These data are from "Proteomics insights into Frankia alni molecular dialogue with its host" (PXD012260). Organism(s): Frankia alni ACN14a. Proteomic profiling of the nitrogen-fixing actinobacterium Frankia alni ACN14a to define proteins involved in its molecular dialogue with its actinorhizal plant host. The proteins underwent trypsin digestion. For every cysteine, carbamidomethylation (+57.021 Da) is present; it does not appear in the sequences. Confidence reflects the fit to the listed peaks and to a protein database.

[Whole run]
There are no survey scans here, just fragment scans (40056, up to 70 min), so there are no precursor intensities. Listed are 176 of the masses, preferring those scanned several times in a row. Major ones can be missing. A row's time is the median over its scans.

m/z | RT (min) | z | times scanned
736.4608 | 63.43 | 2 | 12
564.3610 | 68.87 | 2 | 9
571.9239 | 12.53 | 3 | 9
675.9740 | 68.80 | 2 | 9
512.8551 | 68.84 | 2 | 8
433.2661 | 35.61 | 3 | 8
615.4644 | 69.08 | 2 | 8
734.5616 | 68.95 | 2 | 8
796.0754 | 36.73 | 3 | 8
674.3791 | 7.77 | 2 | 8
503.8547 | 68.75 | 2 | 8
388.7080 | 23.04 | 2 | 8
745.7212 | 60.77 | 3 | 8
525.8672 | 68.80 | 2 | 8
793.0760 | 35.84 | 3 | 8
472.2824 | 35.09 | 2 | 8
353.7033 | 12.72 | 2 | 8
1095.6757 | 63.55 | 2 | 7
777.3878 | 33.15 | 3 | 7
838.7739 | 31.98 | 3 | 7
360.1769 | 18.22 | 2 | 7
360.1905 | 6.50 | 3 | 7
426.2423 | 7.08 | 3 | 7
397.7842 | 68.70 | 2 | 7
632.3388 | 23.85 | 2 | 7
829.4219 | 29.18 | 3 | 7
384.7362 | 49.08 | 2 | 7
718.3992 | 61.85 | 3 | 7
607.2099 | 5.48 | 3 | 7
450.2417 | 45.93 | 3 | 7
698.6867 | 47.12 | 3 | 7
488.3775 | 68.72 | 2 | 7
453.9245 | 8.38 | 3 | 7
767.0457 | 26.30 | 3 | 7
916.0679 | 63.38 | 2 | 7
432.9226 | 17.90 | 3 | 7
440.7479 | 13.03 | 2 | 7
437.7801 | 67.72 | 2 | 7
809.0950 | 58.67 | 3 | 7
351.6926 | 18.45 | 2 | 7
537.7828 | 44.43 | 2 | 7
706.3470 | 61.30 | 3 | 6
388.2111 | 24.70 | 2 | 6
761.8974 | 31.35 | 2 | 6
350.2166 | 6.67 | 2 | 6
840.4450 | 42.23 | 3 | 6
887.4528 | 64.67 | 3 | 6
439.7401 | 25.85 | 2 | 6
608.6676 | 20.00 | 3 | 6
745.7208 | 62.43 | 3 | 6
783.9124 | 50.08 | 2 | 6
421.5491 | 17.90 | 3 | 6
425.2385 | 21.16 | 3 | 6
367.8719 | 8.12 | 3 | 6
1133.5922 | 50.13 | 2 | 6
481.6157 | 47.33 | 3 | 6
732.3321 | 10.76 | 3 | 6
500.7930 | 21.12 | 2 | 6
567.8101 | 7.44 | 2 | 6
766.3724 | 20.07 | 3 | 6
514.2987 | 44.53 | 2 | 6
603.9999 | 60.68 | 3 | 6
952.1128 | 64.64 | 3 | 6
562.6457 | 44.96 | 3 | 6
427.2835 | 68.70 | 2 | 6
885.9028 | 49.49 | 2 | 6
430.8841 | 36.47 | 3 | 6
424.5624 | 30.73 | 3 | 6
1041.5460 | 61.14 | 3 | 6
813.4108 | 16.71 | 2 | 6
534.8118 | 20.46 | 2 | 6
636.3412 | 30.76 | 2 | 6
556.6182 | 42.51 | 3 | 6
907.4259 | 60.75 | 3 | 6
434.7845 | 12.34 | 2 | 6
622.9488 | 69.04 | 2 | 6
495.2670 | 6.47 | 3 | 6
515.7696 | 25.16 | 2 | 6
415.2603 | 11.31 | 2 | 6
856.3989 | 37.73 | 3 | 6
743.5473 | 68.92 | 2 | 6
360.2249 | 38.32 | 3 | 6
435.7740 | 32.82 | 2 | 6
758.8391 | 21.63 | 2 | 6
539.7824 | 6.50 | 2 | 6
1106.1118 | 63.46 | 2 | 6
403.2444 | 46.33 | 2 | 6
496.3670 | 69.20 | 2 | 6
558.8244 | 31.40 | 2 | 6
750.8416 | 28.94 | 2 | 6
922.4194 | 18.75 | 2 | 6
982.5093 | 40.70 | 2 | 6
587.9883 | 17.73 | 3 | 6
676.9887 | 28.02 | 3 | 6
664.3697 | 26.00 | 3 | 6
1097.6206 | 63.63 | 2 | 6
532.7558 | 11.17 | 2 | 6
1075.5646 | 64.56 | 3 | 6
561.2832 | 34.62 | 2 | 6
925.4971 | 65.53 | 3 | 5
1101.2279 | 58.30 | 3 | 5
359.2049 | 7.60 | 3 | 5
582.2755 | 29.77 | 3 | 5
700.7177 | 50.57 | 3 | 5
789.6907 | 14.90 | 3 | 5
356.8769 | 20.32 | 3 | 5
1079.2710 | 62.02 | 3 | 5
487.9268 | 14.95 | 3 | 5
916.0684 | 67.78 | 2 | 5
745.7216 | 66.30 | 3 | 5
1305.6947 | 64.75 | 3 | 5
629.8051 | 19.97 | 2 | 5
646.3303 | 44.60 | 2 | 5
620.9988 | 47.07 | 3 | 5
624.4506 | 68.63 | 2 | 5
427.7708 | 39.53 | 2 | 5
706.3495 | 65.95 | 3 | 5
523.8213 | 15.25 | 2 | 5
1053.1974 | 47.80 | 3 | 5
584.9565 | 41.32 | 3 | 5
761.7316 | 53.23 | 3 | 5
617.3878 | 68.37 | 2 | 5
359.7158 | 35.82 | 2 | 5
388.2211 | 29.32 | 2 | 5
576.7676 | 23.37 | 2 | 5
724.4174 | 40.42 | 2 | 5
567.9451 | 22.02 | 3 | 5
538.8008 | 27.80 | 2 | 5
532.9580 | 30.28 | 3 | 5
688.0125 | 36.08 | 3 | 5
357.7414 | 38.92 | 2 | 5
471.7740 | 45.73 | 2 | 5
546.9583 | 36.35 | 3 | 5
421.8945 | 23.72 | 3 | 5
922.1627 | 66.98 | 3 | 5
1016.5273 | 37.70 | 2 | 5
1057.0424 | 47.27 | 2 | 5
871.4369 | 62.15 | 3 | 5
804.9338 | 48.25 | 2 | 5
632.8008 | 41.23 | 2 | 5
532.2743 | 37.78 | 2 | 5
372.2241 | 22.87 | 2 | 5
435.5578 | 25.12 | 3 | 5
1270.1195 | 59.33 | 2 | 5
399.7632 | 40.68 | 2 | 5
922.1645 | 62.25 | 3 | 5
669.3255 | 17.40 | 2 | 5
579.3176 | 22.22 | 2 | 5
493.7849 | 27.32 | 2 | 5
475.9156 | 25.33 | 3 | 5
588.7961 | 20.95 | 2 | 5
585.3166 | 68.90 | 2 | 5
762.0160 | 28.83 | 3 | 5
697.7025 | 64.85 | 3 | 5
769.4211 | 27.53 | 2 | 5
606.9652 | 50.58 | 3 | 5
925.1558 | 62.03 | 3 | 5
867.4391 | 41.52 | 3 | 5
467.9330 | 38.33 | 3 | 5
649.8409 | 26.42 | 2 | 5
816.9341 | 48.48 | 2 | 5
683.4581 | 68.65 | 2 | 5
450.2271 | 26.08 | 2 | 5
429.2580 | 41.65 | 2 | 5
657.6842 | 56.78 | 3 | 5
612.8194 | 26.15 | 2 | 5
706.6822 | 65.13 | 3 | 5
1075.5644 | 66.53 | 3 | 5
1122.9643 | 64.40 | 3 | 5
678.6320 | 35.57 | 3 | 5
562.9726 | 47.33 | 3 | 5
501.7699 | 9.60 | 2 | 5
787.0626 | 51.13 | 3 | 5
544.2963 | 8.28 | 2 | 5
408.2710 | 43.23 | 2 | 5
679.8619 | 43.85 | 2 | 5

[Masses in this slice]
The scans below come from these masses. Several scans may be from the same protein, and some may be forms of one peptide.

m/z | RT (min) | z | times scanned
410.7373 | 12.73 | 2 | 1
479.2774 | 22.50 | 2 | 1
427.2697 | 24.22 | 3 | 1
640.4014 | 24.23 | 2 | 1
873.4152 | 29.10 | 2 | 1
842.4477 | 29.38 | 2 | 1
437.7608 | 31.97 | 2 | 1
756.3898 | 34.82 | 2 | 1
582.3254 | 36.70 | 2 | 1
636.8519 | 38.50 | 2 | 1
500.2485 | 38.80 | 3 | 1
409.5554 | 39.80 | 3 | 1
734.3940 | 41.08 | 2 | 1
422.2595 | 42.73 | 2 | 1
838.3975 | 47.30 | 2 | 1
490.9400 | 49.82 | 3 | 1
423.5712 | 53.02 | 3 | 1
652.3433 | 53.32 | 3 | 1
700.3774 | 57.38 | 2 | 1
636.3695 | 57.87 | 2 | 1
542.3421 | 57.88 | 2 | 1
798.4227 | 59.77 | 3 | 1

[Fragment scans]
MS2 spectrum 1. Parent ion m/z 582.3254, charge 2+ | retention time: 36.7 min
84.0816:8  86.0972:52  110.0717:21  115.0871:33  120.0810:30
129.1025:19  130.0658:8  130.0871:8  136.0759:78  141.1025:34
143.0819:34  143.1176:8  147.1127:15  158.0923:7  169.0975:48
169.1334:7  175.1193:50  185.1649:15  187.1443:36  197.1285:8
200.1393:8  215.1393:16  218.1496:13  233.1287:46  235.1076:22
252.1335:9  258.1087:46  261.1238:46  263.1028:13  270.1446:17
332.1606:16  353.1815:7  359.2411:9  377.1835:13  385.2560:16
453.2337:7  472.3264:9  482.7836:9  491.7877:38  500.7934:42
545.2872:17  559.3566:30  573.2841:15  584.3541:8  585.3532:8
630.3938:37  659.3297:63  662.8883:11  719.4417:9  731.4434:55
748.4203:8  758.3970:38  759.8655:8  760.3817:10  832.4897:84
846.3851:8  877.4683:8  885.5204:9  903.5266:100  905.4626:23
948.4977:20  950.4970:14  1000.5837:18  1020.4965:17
Peak assignments: 86.0972 -> L/I immonium, 136.0759 -> Y immonium, 141.1025 -> internal PA-CO, 158.0923 -> y1-NH3, 169.0975 -> internal PA, 175.1193 -> y1, 233.1287 -> a2, 252.1335 -> internal PAT-H2O, 261.1238 -> b2, 270.1446 -> internal PAT, 332.1606 -> b3, 359.2411 -> y3, 472.3264 -> y4, 491.7877 -> y10-H2O++, 500.7934 -> y10++, 559.3566 -> y5, 630.3938 -> y6, 731.4434 -> y7, 832.4897 -> y8, 885.5204 -> y9-H2O, 903.5266 -> y9, 1000.5837 -> y10
Candidates: {"YPATTASIALR": 0.99}
From: Glycosyl transferase (FRAAL1237, Q0RRC2)
Looks chimeric with: AADFVNCPLR (2+, m/z 581.79): 143.0819 -> b2, 258.1087 -> b3, 385.2560 -> y3, 545.2872 -> y4, 659.3297 -> y5, 758.3970 -> y6, 905.4626 -> y7, 1020.4965 -> y8

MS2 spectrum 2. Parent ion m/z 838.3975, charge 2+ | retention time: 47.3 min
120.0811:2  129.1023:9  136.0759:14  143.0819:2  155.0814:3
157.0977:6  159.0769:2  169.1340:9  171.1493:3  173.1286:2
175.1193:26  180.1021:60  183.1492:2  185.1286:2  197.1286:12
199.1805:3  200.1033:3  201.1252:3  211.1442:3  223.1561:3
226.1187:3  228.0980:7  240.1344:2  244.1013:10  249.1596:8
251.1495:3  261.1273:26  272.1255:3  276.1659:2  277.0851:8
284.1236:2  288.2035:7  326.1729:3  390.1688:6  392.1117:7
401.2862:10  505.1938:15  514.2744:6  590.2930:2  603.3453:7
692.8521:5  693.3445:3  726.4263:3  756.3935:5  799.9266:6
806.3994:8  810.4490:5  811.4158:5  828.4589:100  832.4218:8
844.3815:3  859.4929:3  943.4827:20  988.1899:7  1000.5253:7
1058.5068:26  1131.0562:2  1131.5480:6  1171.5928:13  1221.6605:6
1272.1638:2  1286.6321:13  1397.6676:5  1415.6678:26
Peak assignments: 175.1193 -> y1, 197.1286 -> b2-CH4SO, 226.1187 -> internal PQ, 261.1273 -> b2, 277.0851 -> internal M(ox)E, 288.2035 -> y2, 326.1729 -> b3-CH4SO, 390.1688 -> b3, 392.1117 -> internal M(ox)ED, 401.2862 -> y3, 505.1938 -> b4, 603.3453 -> y5, 806.3994 -> prec-CH4SO++, 810.4490 -> y7-H2O, 811.4158 -> y7-NH3, 828.4589 -> y7, 943.4827 -> y8, 1058.5068 -> y9, 1171.5928 -> y10, 1286.6321 -> y11, 1397.6676 -> y12-H2O, 1415.6678 -> y12
Candidates: {"LM(ox)EDLDDPQSDLLR": 0.99}
From: Orc1-like AAA ATPase domain-containing protein (FRAAL6317, Q0RC87)

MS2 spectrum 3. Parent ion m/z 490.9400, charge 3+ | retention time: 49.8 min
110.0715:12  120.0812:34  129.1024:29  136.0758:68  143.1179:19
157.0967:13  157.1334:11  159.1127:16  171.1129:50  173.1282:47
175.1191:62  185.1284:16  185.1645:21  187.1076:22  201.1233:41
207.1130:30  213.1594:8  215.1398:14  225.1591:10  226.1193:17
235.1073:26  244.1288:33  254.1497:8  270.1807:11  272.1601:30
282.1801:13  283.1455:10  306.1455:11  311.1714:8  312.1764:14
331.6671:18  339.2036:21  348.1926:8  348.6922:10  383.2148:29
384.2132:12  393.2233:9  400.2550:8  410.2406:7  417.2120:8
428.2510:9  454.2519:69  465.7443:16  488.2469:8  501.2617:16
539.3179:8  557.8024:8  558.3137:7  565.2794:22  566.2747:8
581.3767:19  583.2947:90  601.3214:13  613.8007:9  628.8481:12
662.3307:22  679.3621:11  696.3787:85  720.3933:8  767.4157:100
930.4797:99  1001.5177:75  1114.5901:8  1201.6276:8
Peak assignments: 110.0715 -> H immonium, 129.1024 -> internal GV-CO, 136.0758 -> Y immonium, 143.1179 -> a2, 157.0967 -> internal GV, 157.1334 -> internal LA-CO, 159.1127 -> internal VS-CO, 171.1129 -> b2, 173.1282 -> internal SL-CO, 175.1191 -> y1, 185.1284 -> internal LA, 187.1076 -> internal VS, 201.1233 -> internal SL, 207.1130 -> internal AY-CO, 226.1193 -> internal GVS-H2O, 235.1073 -> internal AY, 244.1288 -> internal GVS, 254.1497 -> internal SLA-H2O, 270.1807 -> b3, 272.1601 -> internal SLA, 283.1455 -> y5-H2O++, 306.1455 -> internal AYA, 312.1764 -> y2, 339.2036 -> b4-H2O, 348.1926 -> internal LAY, 348.6922 -> y6++, 383.2148 -> y3, 384.2132 -> y7++, 454.2519 -> y4, 465.7443 -> y8++, 501.2617 -> y9++, 557.8024 -> y10++, 565.2794 -> y5-H2O, 566.2747 -> y5-NH3, 583.2947 -> y5, 601.3214 -> y11++, 679.3621 -> y13++, 696.3787 -> y6, 767.4157 -> y7, 930.4797 -> y8, 1001.5177 -> y9, 1114.5901 -> y10, 1201.6276 -> y11
Candidates: {"IGVSLAYALEAAHR": 0.98}
From: non-specific serine/threonine protein kinase (FRAAL3292, Q0RKM1)

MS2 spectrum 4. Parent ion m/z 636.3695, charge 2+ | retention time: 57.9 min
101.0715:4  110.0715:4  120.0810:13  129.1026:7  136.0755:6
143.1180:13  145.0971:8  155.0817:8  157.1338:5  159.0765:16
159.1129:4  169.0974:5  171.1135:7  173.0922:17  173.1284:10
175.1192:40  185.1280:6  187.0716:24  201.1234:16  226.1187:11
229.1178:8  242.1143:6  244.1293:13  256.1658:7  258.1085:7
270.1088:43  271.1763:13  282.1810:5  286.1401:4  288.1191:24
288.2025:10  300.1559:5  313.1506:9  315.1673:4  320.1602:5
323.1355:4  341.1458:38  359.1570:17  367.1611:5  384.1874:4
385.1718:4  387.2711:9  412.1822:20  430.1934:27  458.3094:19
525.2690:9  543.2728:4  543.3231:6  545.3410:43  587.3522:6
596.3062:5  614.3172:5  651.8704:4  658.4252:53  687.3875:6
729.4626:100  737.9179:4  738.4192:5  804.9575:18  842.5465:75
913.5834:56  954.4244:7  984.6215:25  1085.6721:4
Peak assignments: 143.1180 -> internal AV-CO, 145.0971 -> internal AT-CO, 155.0817 -> internal AT-H2O, 157.1338 -> internal AL-CO, 159.0765 -> a2, 171.1135 -> internal AV, 173.0922 -> internal AT, 173.1284 -> internal LS-CO, 175.1192 -> y1, 185.1280 -> internal AL, 187.0716 -> b2, 201.1234 -> internal LS, 226.1187 -> internal ATA-H2O, 244.1293 -> internal ATA, 256.1658 -> internal AAL, 270.1088 -> b3-H2O, 271.1763 -> y2-NH3, 288.1191 -> b3, 288.2025 -> y2, 315.1673 -> internal ATAA, 341.1458 -> b4-H2O, 359.1570 -> b4, 387.2711 -> y3, 412.1822 -> b5-H2O, 430.1934 -> b5, 458.3094 -> y4, 525.2690 -> b6-H2O, 543.2728 -> b6, 545.3410 -> y5, 596.3062 -> b7-H2O, 614.3172 -> b7, 658.4252 -> y6, 729.4626 -> y7, 842.5465 -> y8, 913.5834 -> y9, 984.6215 -> y10, 1085.6721 -> y11
Candidates: {"DATAALALSAVLR": 0.99}
From: Glycosyl transferase (FRAAL1237, Q0RRC2)

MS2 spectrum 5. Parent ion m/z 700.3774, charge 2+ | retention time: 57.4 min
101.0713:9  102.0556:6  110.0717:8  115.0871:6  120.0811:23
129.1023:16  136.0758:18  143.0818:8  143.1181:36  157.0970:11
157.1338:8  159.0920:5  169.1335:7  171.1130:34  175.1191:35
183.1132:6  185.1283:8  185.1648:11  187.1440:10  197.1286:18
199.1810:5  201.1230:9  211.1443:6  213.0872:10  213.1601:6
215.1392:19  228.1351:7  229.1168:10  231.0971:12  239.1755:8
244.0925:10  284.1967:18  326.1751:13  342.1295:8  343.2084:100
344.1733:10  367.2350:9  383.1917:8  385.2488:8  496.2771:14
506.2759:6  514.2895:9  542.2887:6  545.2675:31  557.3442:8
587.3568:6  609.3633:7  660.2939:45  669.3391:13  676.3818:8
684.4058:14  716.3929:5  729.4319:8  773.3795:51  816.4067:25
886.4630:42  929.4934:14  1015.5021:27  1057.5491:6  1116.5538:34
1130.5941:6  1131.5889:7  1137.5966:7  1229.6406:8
Peak assignments: 102.0556 -> E immonium, 143.1181 -> a2, 171.1130 -> b2, 175.1191 -> y1, 187.1440 -> internal LT-CO, 197.1286 -> internal LT-H2O, 201.1230 -> internal LD-CO, 213.0872 -> internal DP, 215.1392 -> internal LT, 229.1168 -> internal LD, 231.0971 -> internal TE, 284.1967 -> b3, 343.2084 -> y3, 367.2350 -> b4-H2O, 385.2488 -> b4, 496.2771 -> b5-H2O, 514.2895 -> b5, 545.2675 -> y5, 609.3633 -> b6-H2O, 660.2939 -> y6, 773.3795 -> y7, 886.4630 -> y8, 1015.5021 -> y9, 1057.5491 -> b10, 1116.5538 -> y10, 1229.6406 -> y11
Candidates: {"GILTELLDSDPAR": 0.99}
From: non-specific serine/threonine protein kinase (FRAAL3292, Q0RKM1)

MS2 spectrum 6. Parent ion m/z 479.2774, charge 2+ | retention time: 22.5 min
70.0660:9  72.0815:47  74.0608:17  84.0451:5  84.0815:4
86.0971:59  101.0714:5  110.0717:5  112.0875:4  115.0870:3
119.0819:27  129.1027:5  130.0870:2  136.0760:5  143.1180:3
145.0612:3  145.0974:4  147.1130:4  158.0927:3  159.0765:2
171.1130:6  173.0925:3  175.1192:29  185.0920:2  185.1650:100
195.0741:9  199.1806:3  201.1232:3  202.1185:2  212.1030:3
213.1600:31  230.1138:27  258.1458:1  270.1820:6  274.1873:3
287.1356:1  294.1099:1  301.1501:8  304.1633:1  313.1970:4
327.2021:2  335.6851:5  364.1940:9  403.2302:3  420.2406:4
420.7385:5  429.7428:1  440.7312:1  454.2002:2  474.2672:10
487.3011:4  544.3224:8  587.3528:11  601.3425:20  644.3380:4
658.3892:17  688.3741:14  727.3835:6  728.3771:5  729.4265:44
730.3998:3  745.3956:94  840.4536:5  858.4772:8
Peak assignments: 72.0815 -> V immonium, 86.0971 -> L/I immonium, 112.0875 -> R-NH3 immonium, 143.1180 -> internal LG-CO, 145.0612 -> internal GS, 158.0927 -> y1-NH3, 171.1130 -> internal LG, 175.1192 -> y1, 185.1650 -> a2, 213.1600 -> b2, 258.1458 -> internal LGS, 270.1820 -> b3, 274.1873 -> y2, 335.6851 -> y8-H2O++, 364.1940 -> y9-H2O++, 420.7385 -> y10-H2O++, 429.7428 -> y10++, 487.3011 -> y5, 544.3224 -> y6, 601.3425 -> y7, 688.3741 -> y8, 727.3835 -> y9-H2O, 745.3956 -> y9, 858.4772 -> y10
Candidates: {"VLGSGGGGVVR": 0.99}
From: non-specific serine/threonine protein kinase (FRAAL3292, Q0RKM1)
Looks chimeric with: TQAALAVER (2+, m/z 479.77): 230.1138 -> b2, 301.1501 -> b3, 304.1633 -> y2, 403.2302 -> y3, 474.2672 -> y4, 587.3528 -> y5, 658.3892 -> y6, 729.4265 -> y7

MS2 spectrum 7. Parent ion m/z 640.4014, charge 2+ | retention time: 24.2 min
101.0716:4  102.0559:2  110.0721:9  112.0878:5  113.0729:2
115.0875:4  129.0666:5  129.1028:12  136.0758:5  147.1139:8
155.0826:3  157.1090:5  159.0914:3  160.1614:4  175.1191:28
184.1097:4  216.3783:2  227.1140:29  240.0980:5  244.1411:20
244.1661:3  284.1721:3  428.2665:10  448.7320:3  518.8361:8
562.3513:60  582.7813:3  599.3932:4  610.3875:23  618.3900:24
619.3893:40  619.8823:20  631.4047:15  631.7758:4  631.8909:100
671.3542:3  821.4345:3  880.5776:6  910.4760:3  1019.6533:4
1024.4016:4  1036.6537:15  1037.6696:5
Peak assignments: 112.0878 -> R-NH3 immonium, 157.1090 -> y1-H2O, 175.1191 -> y1, 227.1140 -> b2-NH3, 244.1411 -> b2, 518.8361 -> y9++, 599.3932 -> y5, 631.8909 -> prec-NH3++
Candidates: {"SRPAIRPTLLR": 0.90}
From: Glycosyl transferase (FRAAL1237, Q0RRC2)

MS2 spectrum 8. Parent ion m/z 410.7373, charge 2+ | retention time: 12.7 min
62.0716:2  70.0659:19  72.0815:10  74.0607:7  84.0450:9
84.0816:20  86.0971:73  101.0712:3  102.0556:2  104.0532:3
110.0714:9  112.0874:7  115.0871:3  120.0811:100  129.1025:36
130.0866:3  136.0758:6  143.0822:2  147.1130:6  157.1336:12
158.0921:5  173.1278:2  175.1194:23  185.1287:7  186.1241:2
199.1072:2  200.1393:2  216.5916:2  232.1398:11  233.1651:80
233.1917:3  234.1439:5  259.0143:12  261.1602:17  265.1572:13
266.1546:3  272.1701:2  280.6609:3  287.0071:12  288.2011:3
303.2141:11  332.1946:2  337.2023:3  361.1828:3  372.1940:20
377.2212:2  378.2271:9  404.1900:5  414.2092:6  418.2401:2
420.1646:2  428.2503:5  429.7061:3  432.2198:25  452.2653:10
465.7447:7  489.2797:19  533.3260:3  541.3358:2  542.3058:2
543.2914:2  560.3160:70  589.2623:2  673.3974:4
Peak assignments: 84.0816 -> K-NH3 immonium, 86.0971 -> L/I immonium, 112.0874 -> R-NH3 immonium, 115.0871 -> internal AA-CO, 120.0811 -> F immonium, 129.1025 -> y1-H2O, 130.0866 -> y1-NH3, 143.0822 -> internal AA, 147.1130 -> y1, 157.1336 -> internal LA-CO, 185.1287 -> internal LA, 233.1651 -> a2, 261.1602 -> b2, 280.6609 -> y5++, 303.2141 -> y2, 332.1946 -> b3, 337.2023 -> y6++, 414.2092 -> internal AADR, 418.2401 -> y3, 489.2797 -> y4, 542.3058 -> y5-H2O, 543.2914 -> y5-NH3, 560.3160 -> y5, 673.3974 -> y6
Candidates: {"FLAADRK": 0.99}
From: Orc1-like AAA ATPase domain-containing protein (FRAAL6317, Q0RC87)

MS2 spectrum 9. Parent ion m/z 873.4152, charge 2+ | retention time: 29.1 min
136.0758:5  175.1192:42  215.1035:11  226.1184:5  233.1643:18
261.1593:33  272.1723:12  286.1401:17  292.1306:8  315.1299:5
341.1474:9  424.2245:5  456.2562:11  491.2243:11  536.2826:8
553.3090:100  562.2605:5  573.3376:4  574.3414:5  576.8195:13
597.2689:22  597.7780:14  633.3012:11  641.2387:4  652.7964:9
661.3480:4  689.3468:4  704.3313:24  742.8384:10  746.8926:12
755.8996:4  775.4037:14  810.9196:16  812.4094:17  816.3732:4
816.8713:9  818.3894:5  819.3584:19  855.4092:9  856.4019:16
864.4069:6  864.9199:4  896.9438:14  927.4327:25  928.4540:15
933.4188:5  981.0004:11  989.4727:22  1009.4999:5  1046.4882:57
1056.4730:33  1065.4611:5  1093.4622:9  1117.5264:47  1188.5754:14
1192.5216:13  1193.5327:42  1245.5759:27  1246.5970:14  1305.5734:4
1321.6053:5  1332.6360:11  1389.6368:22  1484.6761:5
Peak assignments: 175.1192 -> y1, 215.1035 -> b2, 286.1401 -> b3, 315.1299 -> internal DAAG, 491.2243 -> y5, 562.2605 -> y6, 633.3012 -> y7, 704.3313 -> y8, 819.3584 -> y9, 864.4069 -> prec-H2O++, 989.4727 -> y11, 1046.4882 -> y12, 1117.5264 -> y13, 1188.5754 -> y14, 1245.5759 -> y15, 1332.6360 -> y16, 1389.6368 -> y17
Candidates: {"VDAAGSGAAGGLDAAASGGDR": 0.90}
From: non-specific serine/threonine protein kinase (FRAAL3292, Q0RKM1)
Looks chimeric with: IFYQHEDCVPPSPR (2+, m/z 872.91): 261.1593 -> b2, 272.1723 -> y2, 424.2245 -> b3, 456.2562 -> y4, 553.3090 -> y5, 689.3468 -> b5, 812.4094 -> y7, 818.3894 -> b6, 927.4327 -> y8, 933.4188 -> b7, 1193.5327 -> y10, 1321.6053 -> y11

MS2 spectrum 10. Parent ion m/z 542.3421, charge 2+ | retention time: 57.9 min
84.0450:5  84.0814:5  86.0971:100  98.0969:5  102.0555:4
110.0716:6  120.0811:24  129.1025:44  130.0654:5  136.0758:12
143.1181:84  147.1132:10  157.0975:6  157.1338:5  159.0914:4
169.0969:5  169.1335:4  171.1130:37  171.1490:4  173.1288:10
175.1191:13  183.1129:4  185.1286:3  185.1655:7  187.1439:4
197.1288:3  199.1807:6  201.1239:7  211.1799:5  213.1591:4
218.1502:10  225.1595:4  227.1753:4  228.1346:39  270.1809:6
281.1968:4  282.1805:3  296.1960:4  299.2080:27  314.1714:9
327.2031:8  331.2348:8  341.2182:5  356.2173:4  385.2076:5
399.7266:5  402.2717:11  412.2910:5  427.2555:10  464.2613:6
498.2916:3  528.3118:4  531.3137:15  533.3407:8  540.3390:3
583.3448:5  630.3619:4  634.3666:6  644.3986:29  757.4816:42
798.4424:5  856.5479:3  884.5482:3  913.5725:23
Peak assignments: 84.0450 -> E-H2O immonium, 84.0814 -> K-NH3 immonium, 86.0971 -> L/I immonium, 102.0555 -> E immonium, 129.1025 -> y1-H2O, 143.1181 -> a2, 147.1132 -> y1, 157.0975 -> internal GV, 157.1338 -> internal AL-CO, 171.1130 -> b2, 185.1286 -> internal AL, 185.1655 -> internal VL-CO, 199.1807 -> internal LL-CO, 201.1239 -> y2-NH3, 213.1591 -> internal VL, 218.1502 -> y2, 227.1753 -> internal LL, 228.1346 -> b3, 270.1809 -> internal LGV, 299.2080 -> a4, 314.1714 -> internal LEA, 327.2031 -> b4, 331.2348 -> y3, 356.2173 -> internal LLE, 385.2076 -> internal EALA, 402.2717 -> y4, 427.2555 -> internal LLEA, 531.3137 -> y5, 533.3407 -> prec-H2O++, 644.3986 -> y6, 757.4816 -> y7, 856.5479 -> y8, 913.5725 -> y9
Candidates: {"GLGVLLEALAK": 0.99}
From: Glycosyl transferase (FRAAL0025, Q0RUN1)

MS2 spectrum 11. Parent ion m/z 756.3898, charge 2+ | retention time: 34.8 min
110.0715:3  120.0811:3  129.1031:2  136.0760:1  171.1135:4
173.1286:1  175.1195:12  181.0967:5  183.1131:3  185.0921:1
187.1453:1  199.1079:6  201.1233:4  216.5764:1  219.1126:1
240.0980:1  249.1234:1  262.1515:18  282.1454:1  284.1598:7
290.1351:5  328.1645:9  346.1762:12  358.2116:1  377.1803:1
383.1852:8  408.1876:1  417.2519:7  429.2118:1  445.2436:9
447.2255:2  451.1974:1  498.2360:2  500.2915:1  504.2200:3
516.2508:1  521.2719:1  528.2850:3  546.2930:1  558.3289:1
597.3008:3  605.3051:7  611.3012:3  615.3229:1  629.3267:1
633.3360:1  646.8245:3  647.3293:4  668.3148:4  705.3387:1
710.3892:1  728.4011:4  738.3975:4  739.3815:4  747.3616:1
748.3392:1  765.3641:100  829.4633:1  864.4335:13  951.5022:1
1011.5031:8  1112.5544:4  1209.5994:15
Peak assignments: 110.0715 -> H immonium, 120.0811 -> F immonium, 171.1135 -> internal TP-CO, 173.1286 -> a2, 175.1195 -> y1, 181.0967 -> internal TP-H2O, 183.1131 -> b2-H2O, 199.1079 -> internal TP, 201.1233 -> b2, 249.1234 -> internal TF, 262.1515 -> y2, 284.1598 -> b3-H2O, 328.1645 -> internal PTF-H2O, 346.1762 -> internal PTF, 377.1803 -> y3, 383.1852 -> y7++, 445.2436 -> internal PTFV, 447.2255 -> internal TPTF, 504.2200 -> internal PGPHD, 605.3051 -> y11++, 611.3012 -> y5, 629.3267 -> b6-H2O, 646.8245 -> y12-H2O++, 647.3293 -> y12-H2O++ iso1, 668.3148 -> y6, 728.4011 -> b7-H2O, 747.3616 -> prec-NH3++, 748.3392 -> y7-NH3, 765.3641 -> y7, 864.4335 -> y8, 1011.5031 -> y9, 1112.5544 -> y10, 1209.5994 -> y11
Candidates: {"LSTPTFVPGPHDSR with an M+1 precursor": 0.99}
From: Glycosyl transferase (FRAAL1237, Q0RRC2)

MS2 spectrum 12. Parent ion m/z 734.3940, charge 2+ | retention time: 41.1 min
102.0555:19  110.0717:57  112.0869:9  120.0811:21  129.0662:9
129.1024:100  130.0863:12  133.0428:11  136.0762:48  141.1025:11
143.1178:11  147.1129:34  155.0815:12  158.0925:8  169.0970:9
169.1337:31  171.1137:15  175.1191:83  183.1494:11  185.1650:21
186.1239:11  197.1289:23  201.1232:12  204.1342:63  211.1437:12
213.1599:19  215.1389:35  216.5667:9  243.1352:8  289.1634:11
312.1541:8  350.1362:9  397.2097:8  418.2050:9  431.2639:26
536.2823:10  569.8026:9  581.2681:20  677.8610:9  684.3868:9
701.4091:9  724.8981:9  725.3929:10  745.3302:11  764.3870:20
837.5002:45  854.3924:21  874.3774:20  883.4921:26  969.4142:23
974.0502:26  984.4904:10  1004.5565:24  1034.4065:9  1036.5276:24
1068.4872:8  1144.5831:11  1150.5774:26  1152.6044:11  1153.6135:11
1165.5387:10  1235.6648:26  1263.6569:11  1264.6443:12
Peak assignments: 112.0869 -> R-NH3 immonium, 120.0811 -> F immonium, 129.1024 -> y1-H2O, 130.0863 -> y1-NH3, 136.0762 -> Y immonium, 147.1129 -> y1, 186.1239 -> y2-H2O, 204.1342 -> y2, 431.2639 -> y5, 684.3868 -> b6-NH3, 701.4091 -> b6, 724.8981 -> prec-H2O++, 725.3929 -> prec-NH3++, 984.4904 -> y10, 1036.5276 -> b9, 1150.5774 -> b11, 1235.6648 -> a12, 1263.6569 -> b12
Candidates: {"RNVLAFYGDGGIGK with an M+1 precursor": 0.90}
From: Orc1-like AAA ATPase domain-containing protein (FRAAL6317, Q0RC87)

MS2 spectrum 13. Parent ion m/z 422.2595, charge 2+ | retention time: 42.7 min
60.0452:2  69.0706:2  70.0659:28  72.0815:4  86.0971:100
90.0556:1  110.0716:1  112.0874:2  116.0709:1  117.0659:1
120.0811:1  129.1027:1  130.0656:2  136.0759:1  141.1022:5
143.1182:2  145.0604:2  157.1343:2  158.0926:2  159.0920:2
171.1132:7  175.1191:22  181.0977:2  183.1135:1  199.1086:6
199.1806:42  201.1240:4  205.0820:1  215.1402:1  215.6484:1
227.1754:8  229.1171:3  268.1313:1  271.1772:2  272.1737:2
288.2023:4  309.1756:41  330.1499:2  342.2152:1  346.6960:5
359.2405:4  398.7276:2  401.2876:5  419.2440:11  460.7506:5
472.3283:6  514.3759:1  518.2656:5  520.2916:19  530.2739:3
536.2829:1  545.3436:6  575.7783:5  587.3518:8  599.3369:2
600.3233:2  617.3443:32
Peak assignments: 70.0659 -> P immonium, 86.0971 -> L/I immonium, 112.0874 -> R-NH3 immonium, 158.0926 -> y1-NH3, 171.1132 -> internal PT-CO, 175.1191 -> y1, 181.0977 -> internal PT-H2O, 199.1086 -> internal PT, 199.1806 -> a2, 227.1754 -> b2, 271.1772 -> y2-NH3, 288.2023 -> y2, 309.1756 -> y5++, 330.1499 -> internal PTM, 419.2440 -> y3, 520.2916 -> y4, 599.3369 -> y5-H2O, 600.3233 -> y5-NH3, 617.3443 -> y5
Candidates: {"LLPTMLR": 0.99}
From: Glycosyl transferase (FRAAL1237, Q0RRC2)

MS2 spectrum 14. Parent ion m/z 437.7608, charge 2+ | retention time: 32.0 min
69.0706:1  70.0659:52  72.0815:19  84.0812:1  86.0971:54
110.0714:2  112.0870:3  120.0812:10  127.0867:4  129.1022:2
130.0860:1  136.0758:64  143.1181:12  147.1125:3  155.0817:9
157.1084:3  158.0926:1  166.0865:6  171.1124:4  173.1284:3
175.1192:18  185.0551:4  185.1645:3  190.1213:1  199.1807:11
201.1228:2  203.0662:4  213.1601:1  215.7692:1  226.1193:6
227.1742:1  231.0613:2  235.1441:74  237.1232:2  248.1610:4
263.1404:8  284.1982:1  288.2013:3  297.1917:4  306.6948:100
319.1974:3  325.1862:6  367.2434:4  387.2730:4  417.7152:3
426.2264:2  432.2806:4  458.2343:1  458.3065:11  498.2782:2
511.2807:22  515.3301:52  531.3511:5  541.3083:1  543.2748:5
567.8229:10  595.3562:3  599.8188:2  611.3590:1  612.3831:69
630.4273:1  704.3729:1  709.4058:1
Peak assignments: 70.0659 -> P immonium, 72.0815 -> V immonium, 86.0971 -> L/I immonium, 112.0870 -> R-NH3 immonium, 127.0867 -> internal PG-CO, 136.0758 -> Y immonium, 143.1181 -> internal AV-CO, 155.0817 -> internal PG, 157.1084 -> y1-H2O, 158.0926 -> y1-NH3, 171.1124 -> internal AV, 175.1192 -> y1, 185.1645 -> internal VL-CO, 213.1601 -> internal VL, 226.1193 -> internal PGA, 235.1441 -> a2, 263.1404 -> b2, 284.1982 -> internal AVL, 288.2013 -> y2, 306.6948 -> y6++, 325.1862 -> internal VPGA, 387.2730 -> y3, 458.3065 -> y4, 515.3301 -> y5, 595.3562 -> y6-NH3, 612.3831 -> y6
Candidates: {"YVPGAVLR": 0.99}
From: Glycosyl transferase (FRAAL1237, Q0RRC2)

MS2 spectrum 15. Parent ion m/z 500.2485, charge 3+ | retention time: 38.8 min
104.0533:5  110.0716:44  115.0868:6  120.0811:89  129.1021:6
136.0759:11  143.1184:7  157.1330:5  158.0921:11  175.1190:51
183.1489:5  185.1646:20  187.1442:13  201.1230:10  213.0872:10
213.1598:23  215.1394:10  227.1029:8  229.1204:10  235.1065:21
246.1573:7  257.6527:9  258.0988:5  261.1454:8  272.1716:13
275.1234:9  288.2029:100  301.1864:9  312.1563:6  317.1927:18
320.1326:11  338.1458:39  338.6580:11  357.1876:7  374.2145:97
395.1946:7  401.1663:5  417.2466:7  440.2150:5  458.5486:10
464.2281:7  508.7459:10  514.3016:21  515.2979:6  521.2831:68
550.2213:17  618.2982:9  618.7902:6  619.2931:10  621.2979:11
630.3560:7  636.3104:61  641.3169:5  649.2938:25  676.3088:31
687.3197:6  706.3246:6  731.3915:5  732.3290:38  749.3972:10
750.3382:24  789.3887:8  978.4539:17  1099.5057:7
Peak assignments: 110.0716 -> H immonium, 120.0811 -> F immonium, 158.0921 -> y1-NH3, 175.1190 -> y1, 187.1442 -> internal TL-CO, 201.1230 -> internal VT, 213.0872 -> internal PD, 215.1394 -> internal TL, 229.1204 -> internal LD, 246.1573 -> y2, 261.1454 -> y5++, 312.1563 -> internal PDV, 317.1927 -> y3, 320.1326 -> b3-H2O, 338.1458 -> b3, 357.1876 -> y4-NH3, 374.2145 -> y4, 521.2831 -> y5, 550.2213 -> b5, 618.2982 -> y6-H2O, 621.2979 -> a6, 636.3104 -> y6, 641.3169 -> y12-NH3++, 649.2938 -> b6, 732.3290 -> b7-H2O, 749.3972 -> y7, 750.3382 -> b7, 978.4539 -> b9
Candidates: {"AEHPDVTLDFGAAR": 0.99}
From: Orc1-like AAA ATPase domain-containing protein (FRAAL6317, Q0RC87)

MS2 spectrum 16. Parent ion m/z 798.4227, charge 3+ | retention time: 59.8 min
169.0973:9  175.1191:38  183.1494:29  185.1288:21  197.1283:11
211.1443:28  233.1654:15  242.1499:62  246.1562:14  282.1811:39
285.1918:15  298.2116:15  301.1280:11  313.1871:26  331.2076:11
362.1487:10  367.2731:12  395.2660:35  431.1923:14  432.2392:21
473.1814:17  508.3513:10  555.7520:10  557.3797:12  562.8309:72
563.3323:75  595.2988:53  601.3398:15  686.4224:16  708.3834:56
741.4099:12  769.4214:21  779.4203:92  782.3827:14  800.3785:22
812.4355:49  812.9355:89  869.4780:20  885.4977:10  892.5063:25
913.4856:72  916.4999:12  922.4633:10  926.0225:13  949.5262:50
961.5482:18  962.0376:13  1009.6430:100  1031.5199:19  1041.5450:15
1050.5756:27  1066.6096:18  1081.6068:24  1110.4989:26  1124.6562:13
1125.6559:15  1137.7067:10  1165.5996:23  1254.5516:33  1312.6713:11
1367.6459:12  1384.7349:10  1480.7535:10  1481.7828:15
Peak assignments: 175.1191 -> y1, 242.1499 -> b3, 246.1562 -> y2, 282.1811 -> internal LAP, 285.1918 -> a4, 298.2116 -> internal LAL, 313.1871 -> b4, 395.2660 -> internal LAPL, 431.1923 -> internal DFPA, 432.2392 -> y3, 595.2988 -> y4, 708.3834 -> y5, 779.4203 -> y6, 892.5063 -> y7, 949.5262 -> y8, 1050.5756 -> y9, 1081.6068 -> b11, 1165.5996 -> y10, 1312.6713 -> y11, 1480.7535 -> y13
Candidates: {"AGLAPLKDFPAFDTGLALYWAR": 0.90}
From: Orc1-like AAA ATPase domain-containing protein (FRAAL6317, Q0RC87)
Looks chimeric with: YHIGESLLPSCQPILELLGVR (3+, m/z 798.77): 301.1280 -> b2, 331.2076 -> y3, 557.3797 -> y5, 686.4224 -> y6, 1009.6430 -> y9, 1137.7067 -> y10

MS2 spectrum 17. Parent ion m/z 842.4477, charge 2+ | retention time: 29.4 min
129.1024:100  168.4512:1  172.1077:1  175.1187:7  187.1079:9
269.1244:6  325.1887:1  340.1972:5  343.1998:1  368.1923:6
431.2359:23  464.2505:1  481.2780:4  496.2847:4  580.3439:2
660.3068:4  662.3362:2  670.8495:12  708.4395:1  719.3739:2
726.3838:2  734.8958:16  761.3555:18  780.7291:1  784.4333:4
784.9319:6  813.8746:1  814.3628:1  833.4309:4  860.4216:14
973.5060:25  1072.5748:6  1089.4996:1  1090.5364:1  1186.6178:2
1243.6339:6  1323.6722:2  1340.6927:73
Peak assignments: 175.1187 -> y1, 187.1079 -> a2, 269.1244 -> internal PGN, 325.1887 -> b3-H2O, 343.1998 -> b3, 368.1923 -> internal PGNV, 431.2359 -> y4, 481.2780 -> internal PGNVL, 580.3439 -> internal PGNVLV, 660.3068 -> y6, 662.3362 -> y13-NH3++, 670.8495 -> y13++, 719.3739 -> b14++, 726.3838 -> y14-NH3++, 734.8958 -> y14++, 761.3555 -> y7, 784.4333 -> y15++, 784.9319 -> y15++ iso1, 833.4309 -> prec-NH3++, 860.4216 -> y8, 973.5060 -> y9, 1072.5748 -> y10, 1186.6178 -> y11, 1243.6339 -> y12, 1323.6722 -> y13-NH3, 1340.6927 -> y13
Candidates: {"DVKPGNVLVTNDGQAR with an M+1 precursor": 0.99}
From: non-specific serine/threonine protein kinase (FRAAL3292, Q0RKM1)

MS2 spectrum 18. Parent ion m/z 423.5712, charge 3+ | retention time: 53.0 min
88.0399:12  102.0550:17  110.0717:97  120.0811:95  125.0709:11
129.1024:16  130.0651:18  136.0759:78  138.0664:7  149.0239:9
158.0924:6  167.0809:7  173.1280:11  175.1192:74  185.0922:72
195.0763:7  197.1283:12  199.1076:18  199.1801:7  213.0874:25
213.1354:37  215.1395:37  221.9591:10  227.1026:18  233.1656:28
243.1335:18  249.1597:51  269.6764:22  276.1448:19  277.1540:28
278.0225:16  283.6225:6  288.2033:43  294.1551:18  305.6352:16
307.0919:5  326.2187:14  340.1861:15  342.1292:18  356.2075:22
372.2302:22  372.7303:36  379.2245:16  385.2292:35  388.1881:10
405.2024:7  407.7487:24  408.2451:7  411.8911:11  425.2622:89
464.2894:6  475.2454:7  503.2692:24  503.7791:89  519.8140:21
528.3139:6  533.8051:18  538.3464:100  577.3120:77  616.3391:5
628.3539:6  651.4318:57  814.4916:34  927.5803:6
Peak assignments: 88.0399 -> a1, 102.0550 -> E immonium, 110.0717 -> H immonium, 136.0759 -> Y immonium, 158.0924 -> y1-NH3, 175.1192 -> y1, 185.0922 -> a2, 195.0763 -> b2-H2O, 199.1076 -> internal PE-CO, 213.0874 -> b2, 213.1354 -> y3++, 215.1395 -> internal EL-CO, 227.1026 -> internal PE, 243.1335 -> internal EL, 249.1597 -> internal LY-CO, 269.6764 -> y4++, 277.1540 -> internal LY, 288.2033 -> y2, 326.2187 -> y5++, 340.1861 -> internal PEL, 342.1292 -> b3, 385.2292 -> y9+++, 407.7487 -> y6++, 425.2622 -> y3, 464.2894 -> y7++, 519.8140 -> y8-H2O++, 538.3464 -> y4, 616.3391 -> internal PELYI, 651.4318 -> y5, 814.4916 -> y6, 927.5803 -> y7
Candidates: {"DPELYILHLR": 0.99}
From: Orc1-like AAA ATPase domain-containing protein (FRAAL6317, Q0RC87)

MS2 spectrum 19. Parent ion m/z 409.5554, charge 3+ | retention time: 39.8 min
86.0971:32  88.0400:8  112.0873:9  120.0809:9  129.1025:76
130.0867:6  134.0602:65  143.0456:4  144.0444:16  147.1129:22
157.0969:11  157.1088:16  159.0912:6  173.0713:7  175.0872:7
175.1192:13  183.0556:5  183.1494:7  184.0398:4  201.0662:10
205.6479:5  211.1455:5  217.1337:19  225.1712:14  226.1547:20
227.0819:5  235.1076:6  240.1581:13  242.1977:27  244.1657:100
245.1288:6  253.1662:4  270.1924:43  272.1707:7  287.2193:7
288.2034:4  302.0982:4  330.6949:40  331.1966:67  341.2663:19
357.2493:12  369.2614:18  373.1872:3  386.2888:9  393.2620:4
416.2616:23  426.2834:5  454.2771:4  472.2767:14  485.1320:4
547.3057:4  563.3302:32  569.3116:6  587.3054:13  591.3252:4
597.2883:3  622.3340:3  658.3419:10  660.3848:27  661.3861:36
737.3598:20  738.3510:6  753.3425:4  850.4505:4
Peak assignments: none
Candidates: no reliable match

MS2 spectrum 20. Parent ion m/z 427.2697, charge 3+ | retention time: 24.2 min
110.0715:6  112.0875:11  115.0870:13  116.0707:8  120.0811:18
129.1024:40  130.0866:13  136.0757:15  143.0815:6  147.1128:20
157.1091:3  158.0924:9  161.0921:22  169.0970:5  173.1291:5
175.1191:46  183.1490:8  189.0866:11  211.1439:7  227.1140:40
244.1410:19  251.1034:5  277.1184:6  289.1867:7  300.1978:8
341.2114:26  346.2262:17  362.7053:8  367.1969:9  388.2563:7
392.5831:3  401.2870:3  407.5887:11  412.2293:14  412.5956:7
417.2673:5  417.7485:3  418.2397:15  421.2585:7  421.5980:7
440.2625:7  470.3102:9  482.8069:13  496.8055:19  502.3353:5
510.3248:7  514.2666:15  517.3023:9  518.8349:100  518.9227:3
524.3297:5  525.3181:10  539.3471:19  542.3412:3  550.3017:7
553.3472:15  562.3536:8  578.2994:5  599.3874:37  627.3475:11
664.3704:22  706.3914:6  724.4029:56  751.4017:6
Same neutral mass as scan 7, in a different charge state and at about the same time. The peaks in common include that scan's b2, y1, y5 and y9++.
Peak assignments: 112.0875 -> R-NH3 immonium, 157.1091 -> y1-H2O, 158.0924 -> y1-NH3, 169.0970 -> internal PA, 175.1191 -> y1, 227.1140 -> b2-NH3, 244.1410 -> b2, 300.1978 -> y5++, 341.2114 -> b6++, 346.2262 -> y9+++, 401.2870 -> y3, 412.2293 -> b4, 421.5980 -> prec-NH3+++, 440.2625 -> b8++, 470.3102 -> y8++, 496.8055 -> b9++, 502.3353 -> y4, 510.3248 -> y9-NH3++, 518.8349 -> y9++, 525.3181 -> b5, 553.3472 -> b10++, 599.3874 -> y5
Candidates: {"SRPAIRPTLLR": 0.99}
From: Glycosyl transferase (FRAAL1237, Q0RRC2)

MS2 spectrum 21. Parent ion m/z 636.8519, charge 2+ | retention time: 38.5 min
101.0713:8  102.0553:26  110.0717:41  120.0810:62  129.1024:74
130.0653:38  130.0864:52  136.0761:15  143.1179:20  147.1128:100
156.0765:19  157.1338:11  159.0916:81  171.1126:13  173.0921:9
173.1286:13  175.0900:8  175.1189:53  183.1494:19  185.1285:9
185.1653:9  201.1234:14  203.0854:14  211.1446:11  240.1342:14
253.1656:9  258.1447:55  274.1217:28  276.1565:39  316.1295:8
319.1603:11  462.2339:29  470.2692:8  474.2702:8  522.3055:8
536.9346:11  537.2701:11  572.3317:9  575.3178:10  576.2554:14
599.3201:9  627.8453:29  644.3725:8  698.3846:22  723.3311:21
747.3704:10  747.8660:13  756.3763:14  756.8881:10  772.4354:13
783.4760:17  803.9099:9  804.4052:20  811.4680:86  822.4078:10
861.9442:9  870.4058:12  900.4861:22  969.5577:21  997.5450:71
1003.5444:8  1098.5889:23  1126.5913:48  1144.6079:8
Peak assignments: 102.0553 -> a1, 129.1024 -> y1-H2O, 130.0864 -> y1-NH3, 147.1128 -> y1, 157.1338 -> internal AL-CO, 159.0916 -> W immonium, 173.0921 -> a2, 185.1285 -> internal AL, 258.1447 -> y2-H2O, 276.1565 -> y2, 316.1295 -> internal WE, 462.2339 -> y3, 470.2692 -> b4, 572.3317 -> y9++, 575.3178 -> y4, 599.3201 -> b5, 627.8453 -> prec-H2O++, 698.3846 -> b6, 783.4760 -> a7, 811.4680 -> b7, 969.5577 -> a8, 997.5450 -> b8, 1098.5889 -> a9, 1126.5913 -> b9
Candidates: {"EALREVLWEK": 0.99}
From: Glycosyl transferase (FRAAL1237, Q0RRC2)
Looks chimeric with: MAAVQQAVELGR (2+, m/z 636.84): 175.1189 -> y1, 203.0854 -> b2, 274.1217 -> b3, 474.2702 -> y4, 644.3725 -> y6, 772.4354 -> y7, 900.4861 -> y8

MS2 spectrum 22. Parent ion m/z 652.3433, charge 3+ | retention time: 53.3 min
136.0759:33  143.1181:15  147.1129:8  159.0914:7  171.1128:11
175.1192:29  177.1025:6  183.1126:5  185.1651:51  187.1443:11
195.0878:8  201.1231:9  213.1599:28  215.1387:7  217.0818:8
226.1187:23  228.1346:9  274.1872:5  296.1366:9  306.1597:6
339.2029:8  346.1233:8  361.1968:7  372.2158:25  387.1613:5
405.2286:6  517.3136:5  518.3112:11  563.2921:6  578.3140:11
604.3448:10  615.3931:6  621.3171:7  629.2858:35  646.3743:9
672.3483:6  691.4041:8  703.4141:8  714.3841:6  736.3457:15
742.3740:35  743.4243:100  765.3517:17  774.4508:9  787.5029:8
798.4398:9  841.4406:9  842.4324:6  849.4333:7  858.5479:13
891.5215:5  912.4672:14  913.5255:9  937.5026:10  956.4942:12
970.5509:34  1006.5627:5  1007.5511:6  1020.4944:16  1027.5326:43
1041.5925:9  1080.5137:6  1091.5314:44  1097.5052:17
Peak assignments: 175.1192 -> y1, 195.0878 -> b2, 228.1346 -> internal GGL, 296.1366 -> b3, 306.1597 -> y2, 339.2029 -> internal LPQ, 372.2158 -> y6++, 405.2286 -> y3, 518.3112 -> y4, 563.2921 -> b6, 646.3743 -> y5, 743.4243 -> y6, 765.3517 -> b8, 913.5255 -> y8, 970.5509 -> y9, 1041.5925 -> y10, 1097.5052 -> b12
Candidates: {"GHTPAVSDFAGGLPQIVMR with an M+2 precursor": 0.99}
From: Orc1-like AAA ATPase domain-containing protein (FRAAL6317, Q0RC87)

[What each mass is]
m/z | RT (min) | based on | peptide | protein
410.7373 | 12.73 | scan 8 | FLAADRK | Orc1-like AAA ATPase domain-containing protein (Q0RC87)
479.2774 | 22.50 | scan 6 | VLGSGGGGVVR | non-specific serine/threonine protein kinase (Q0RKM1)
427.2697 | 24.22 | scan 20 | SRPAIRPTLLR | Glycosyl transferase (Q0RRC2)
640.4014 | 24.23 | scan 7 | SRPAIRPTLLR | Glycosyl transferase (Q0RRC2)
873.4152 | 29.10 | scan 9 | VDAAGSGAAGGLDAAASGGDR | non-specific serine/threonine protein kinase (Q0RKM1)
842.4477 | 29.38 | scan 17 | DVKPGNVLVTNDGQAR with an M+1 precursor | non-specific serine/threonine protein kinase (Q0RKM1)
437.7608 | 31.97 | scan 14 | YVPGAVLR | Glycosyl transferase (Q0RRC2)
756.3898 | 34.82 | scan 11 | LSTPTFVPGPHDSR with an M+1 precursor | Glycosyl transferase (Q0RRC2)
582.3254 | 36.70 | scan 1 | YPATTASIALR | Glycosyl transferase (Q0RRC2)
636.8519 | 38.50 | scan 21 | EALREVLWEK | Glycosyl transferase (Q0RRC2)
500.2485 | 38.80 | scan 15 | AEHPDVTLDFGAAR | Orc1-like AAA ATPase domain-containing protein (Q0RC87)
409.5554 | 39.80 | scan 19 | no label | -
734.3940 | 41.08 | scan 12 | RNVLAFYGDGGIGK with an M+1 precursor | Orc1-like AAA ATPase domain-containing protein (Q0RC87)
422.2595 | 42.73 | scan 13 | LLPTMLR | Glycosyl transferase (Q0RRC2)
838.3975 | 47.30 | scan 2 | LM(ox)EDLDDPQSDLLR | Orc1-like AAA ATPase domain-containing protein (Q0RC87)
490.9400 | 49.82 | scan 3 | IGVSLAYALEAAHR | non-specific serine/threonine protein kinase (Q0RKM1)
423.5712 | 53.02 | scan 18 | DPELYILHLR | Orc1-like AAA ATPase domain-containing protein (Q0RC87)
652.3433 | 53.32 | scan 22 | GHTPAVSDFAGGLPQIVMR with an M+2 precursor | Orc1-like AAA ATPase domain-containing protein (Q0RC87)
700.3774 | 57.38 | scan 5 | GILTELLDSDPAR | non-specific serine/threonine protein kinase (Q0RKM1)
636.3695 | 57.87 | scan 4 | DATAALALSAVLR | Glycosyl transferase (Q0RRC2)
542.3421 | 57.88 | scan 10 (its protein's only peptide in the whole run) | GLGVLLEALAK | Glycosyl transferase (Q0RUN1) (rests on one peptide)
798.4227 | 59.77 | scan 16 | AGLAPLKDFPAFDTGLALYWAR | Orc1-like AAA ATPase domain-containing protein (Q0RC87)

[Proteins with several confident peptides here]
- Scans 1, 4, 7, 11, 13, 14, 20 and 21: 7 peptides of Glycosyl transferase (FRAAL1237, Q0RRC2). These scans cover residues 158-171, 186-195, 361-368, 397-420, 430-440 and 450-456 of its 479 residues.
- Scans 2, 8, 12, 15, 16, 18 and 22: 7 peptides of Orc1-like AAA ATPase domain-containing protein (FRAAL6317, Q0RC87). These scans cover residues 45-72, 83-89, 105-136 and 383-415 of its 874 residues.
- Scans 3, 5, 6, 9 and 17: 5 peptides of non-specific serine/threonine protein kinase (FRAAL3292, Q0RKM1). These scans cover residues 22-32, 124-137, 144-159, 248-260 and 399-419 of its 694 residues.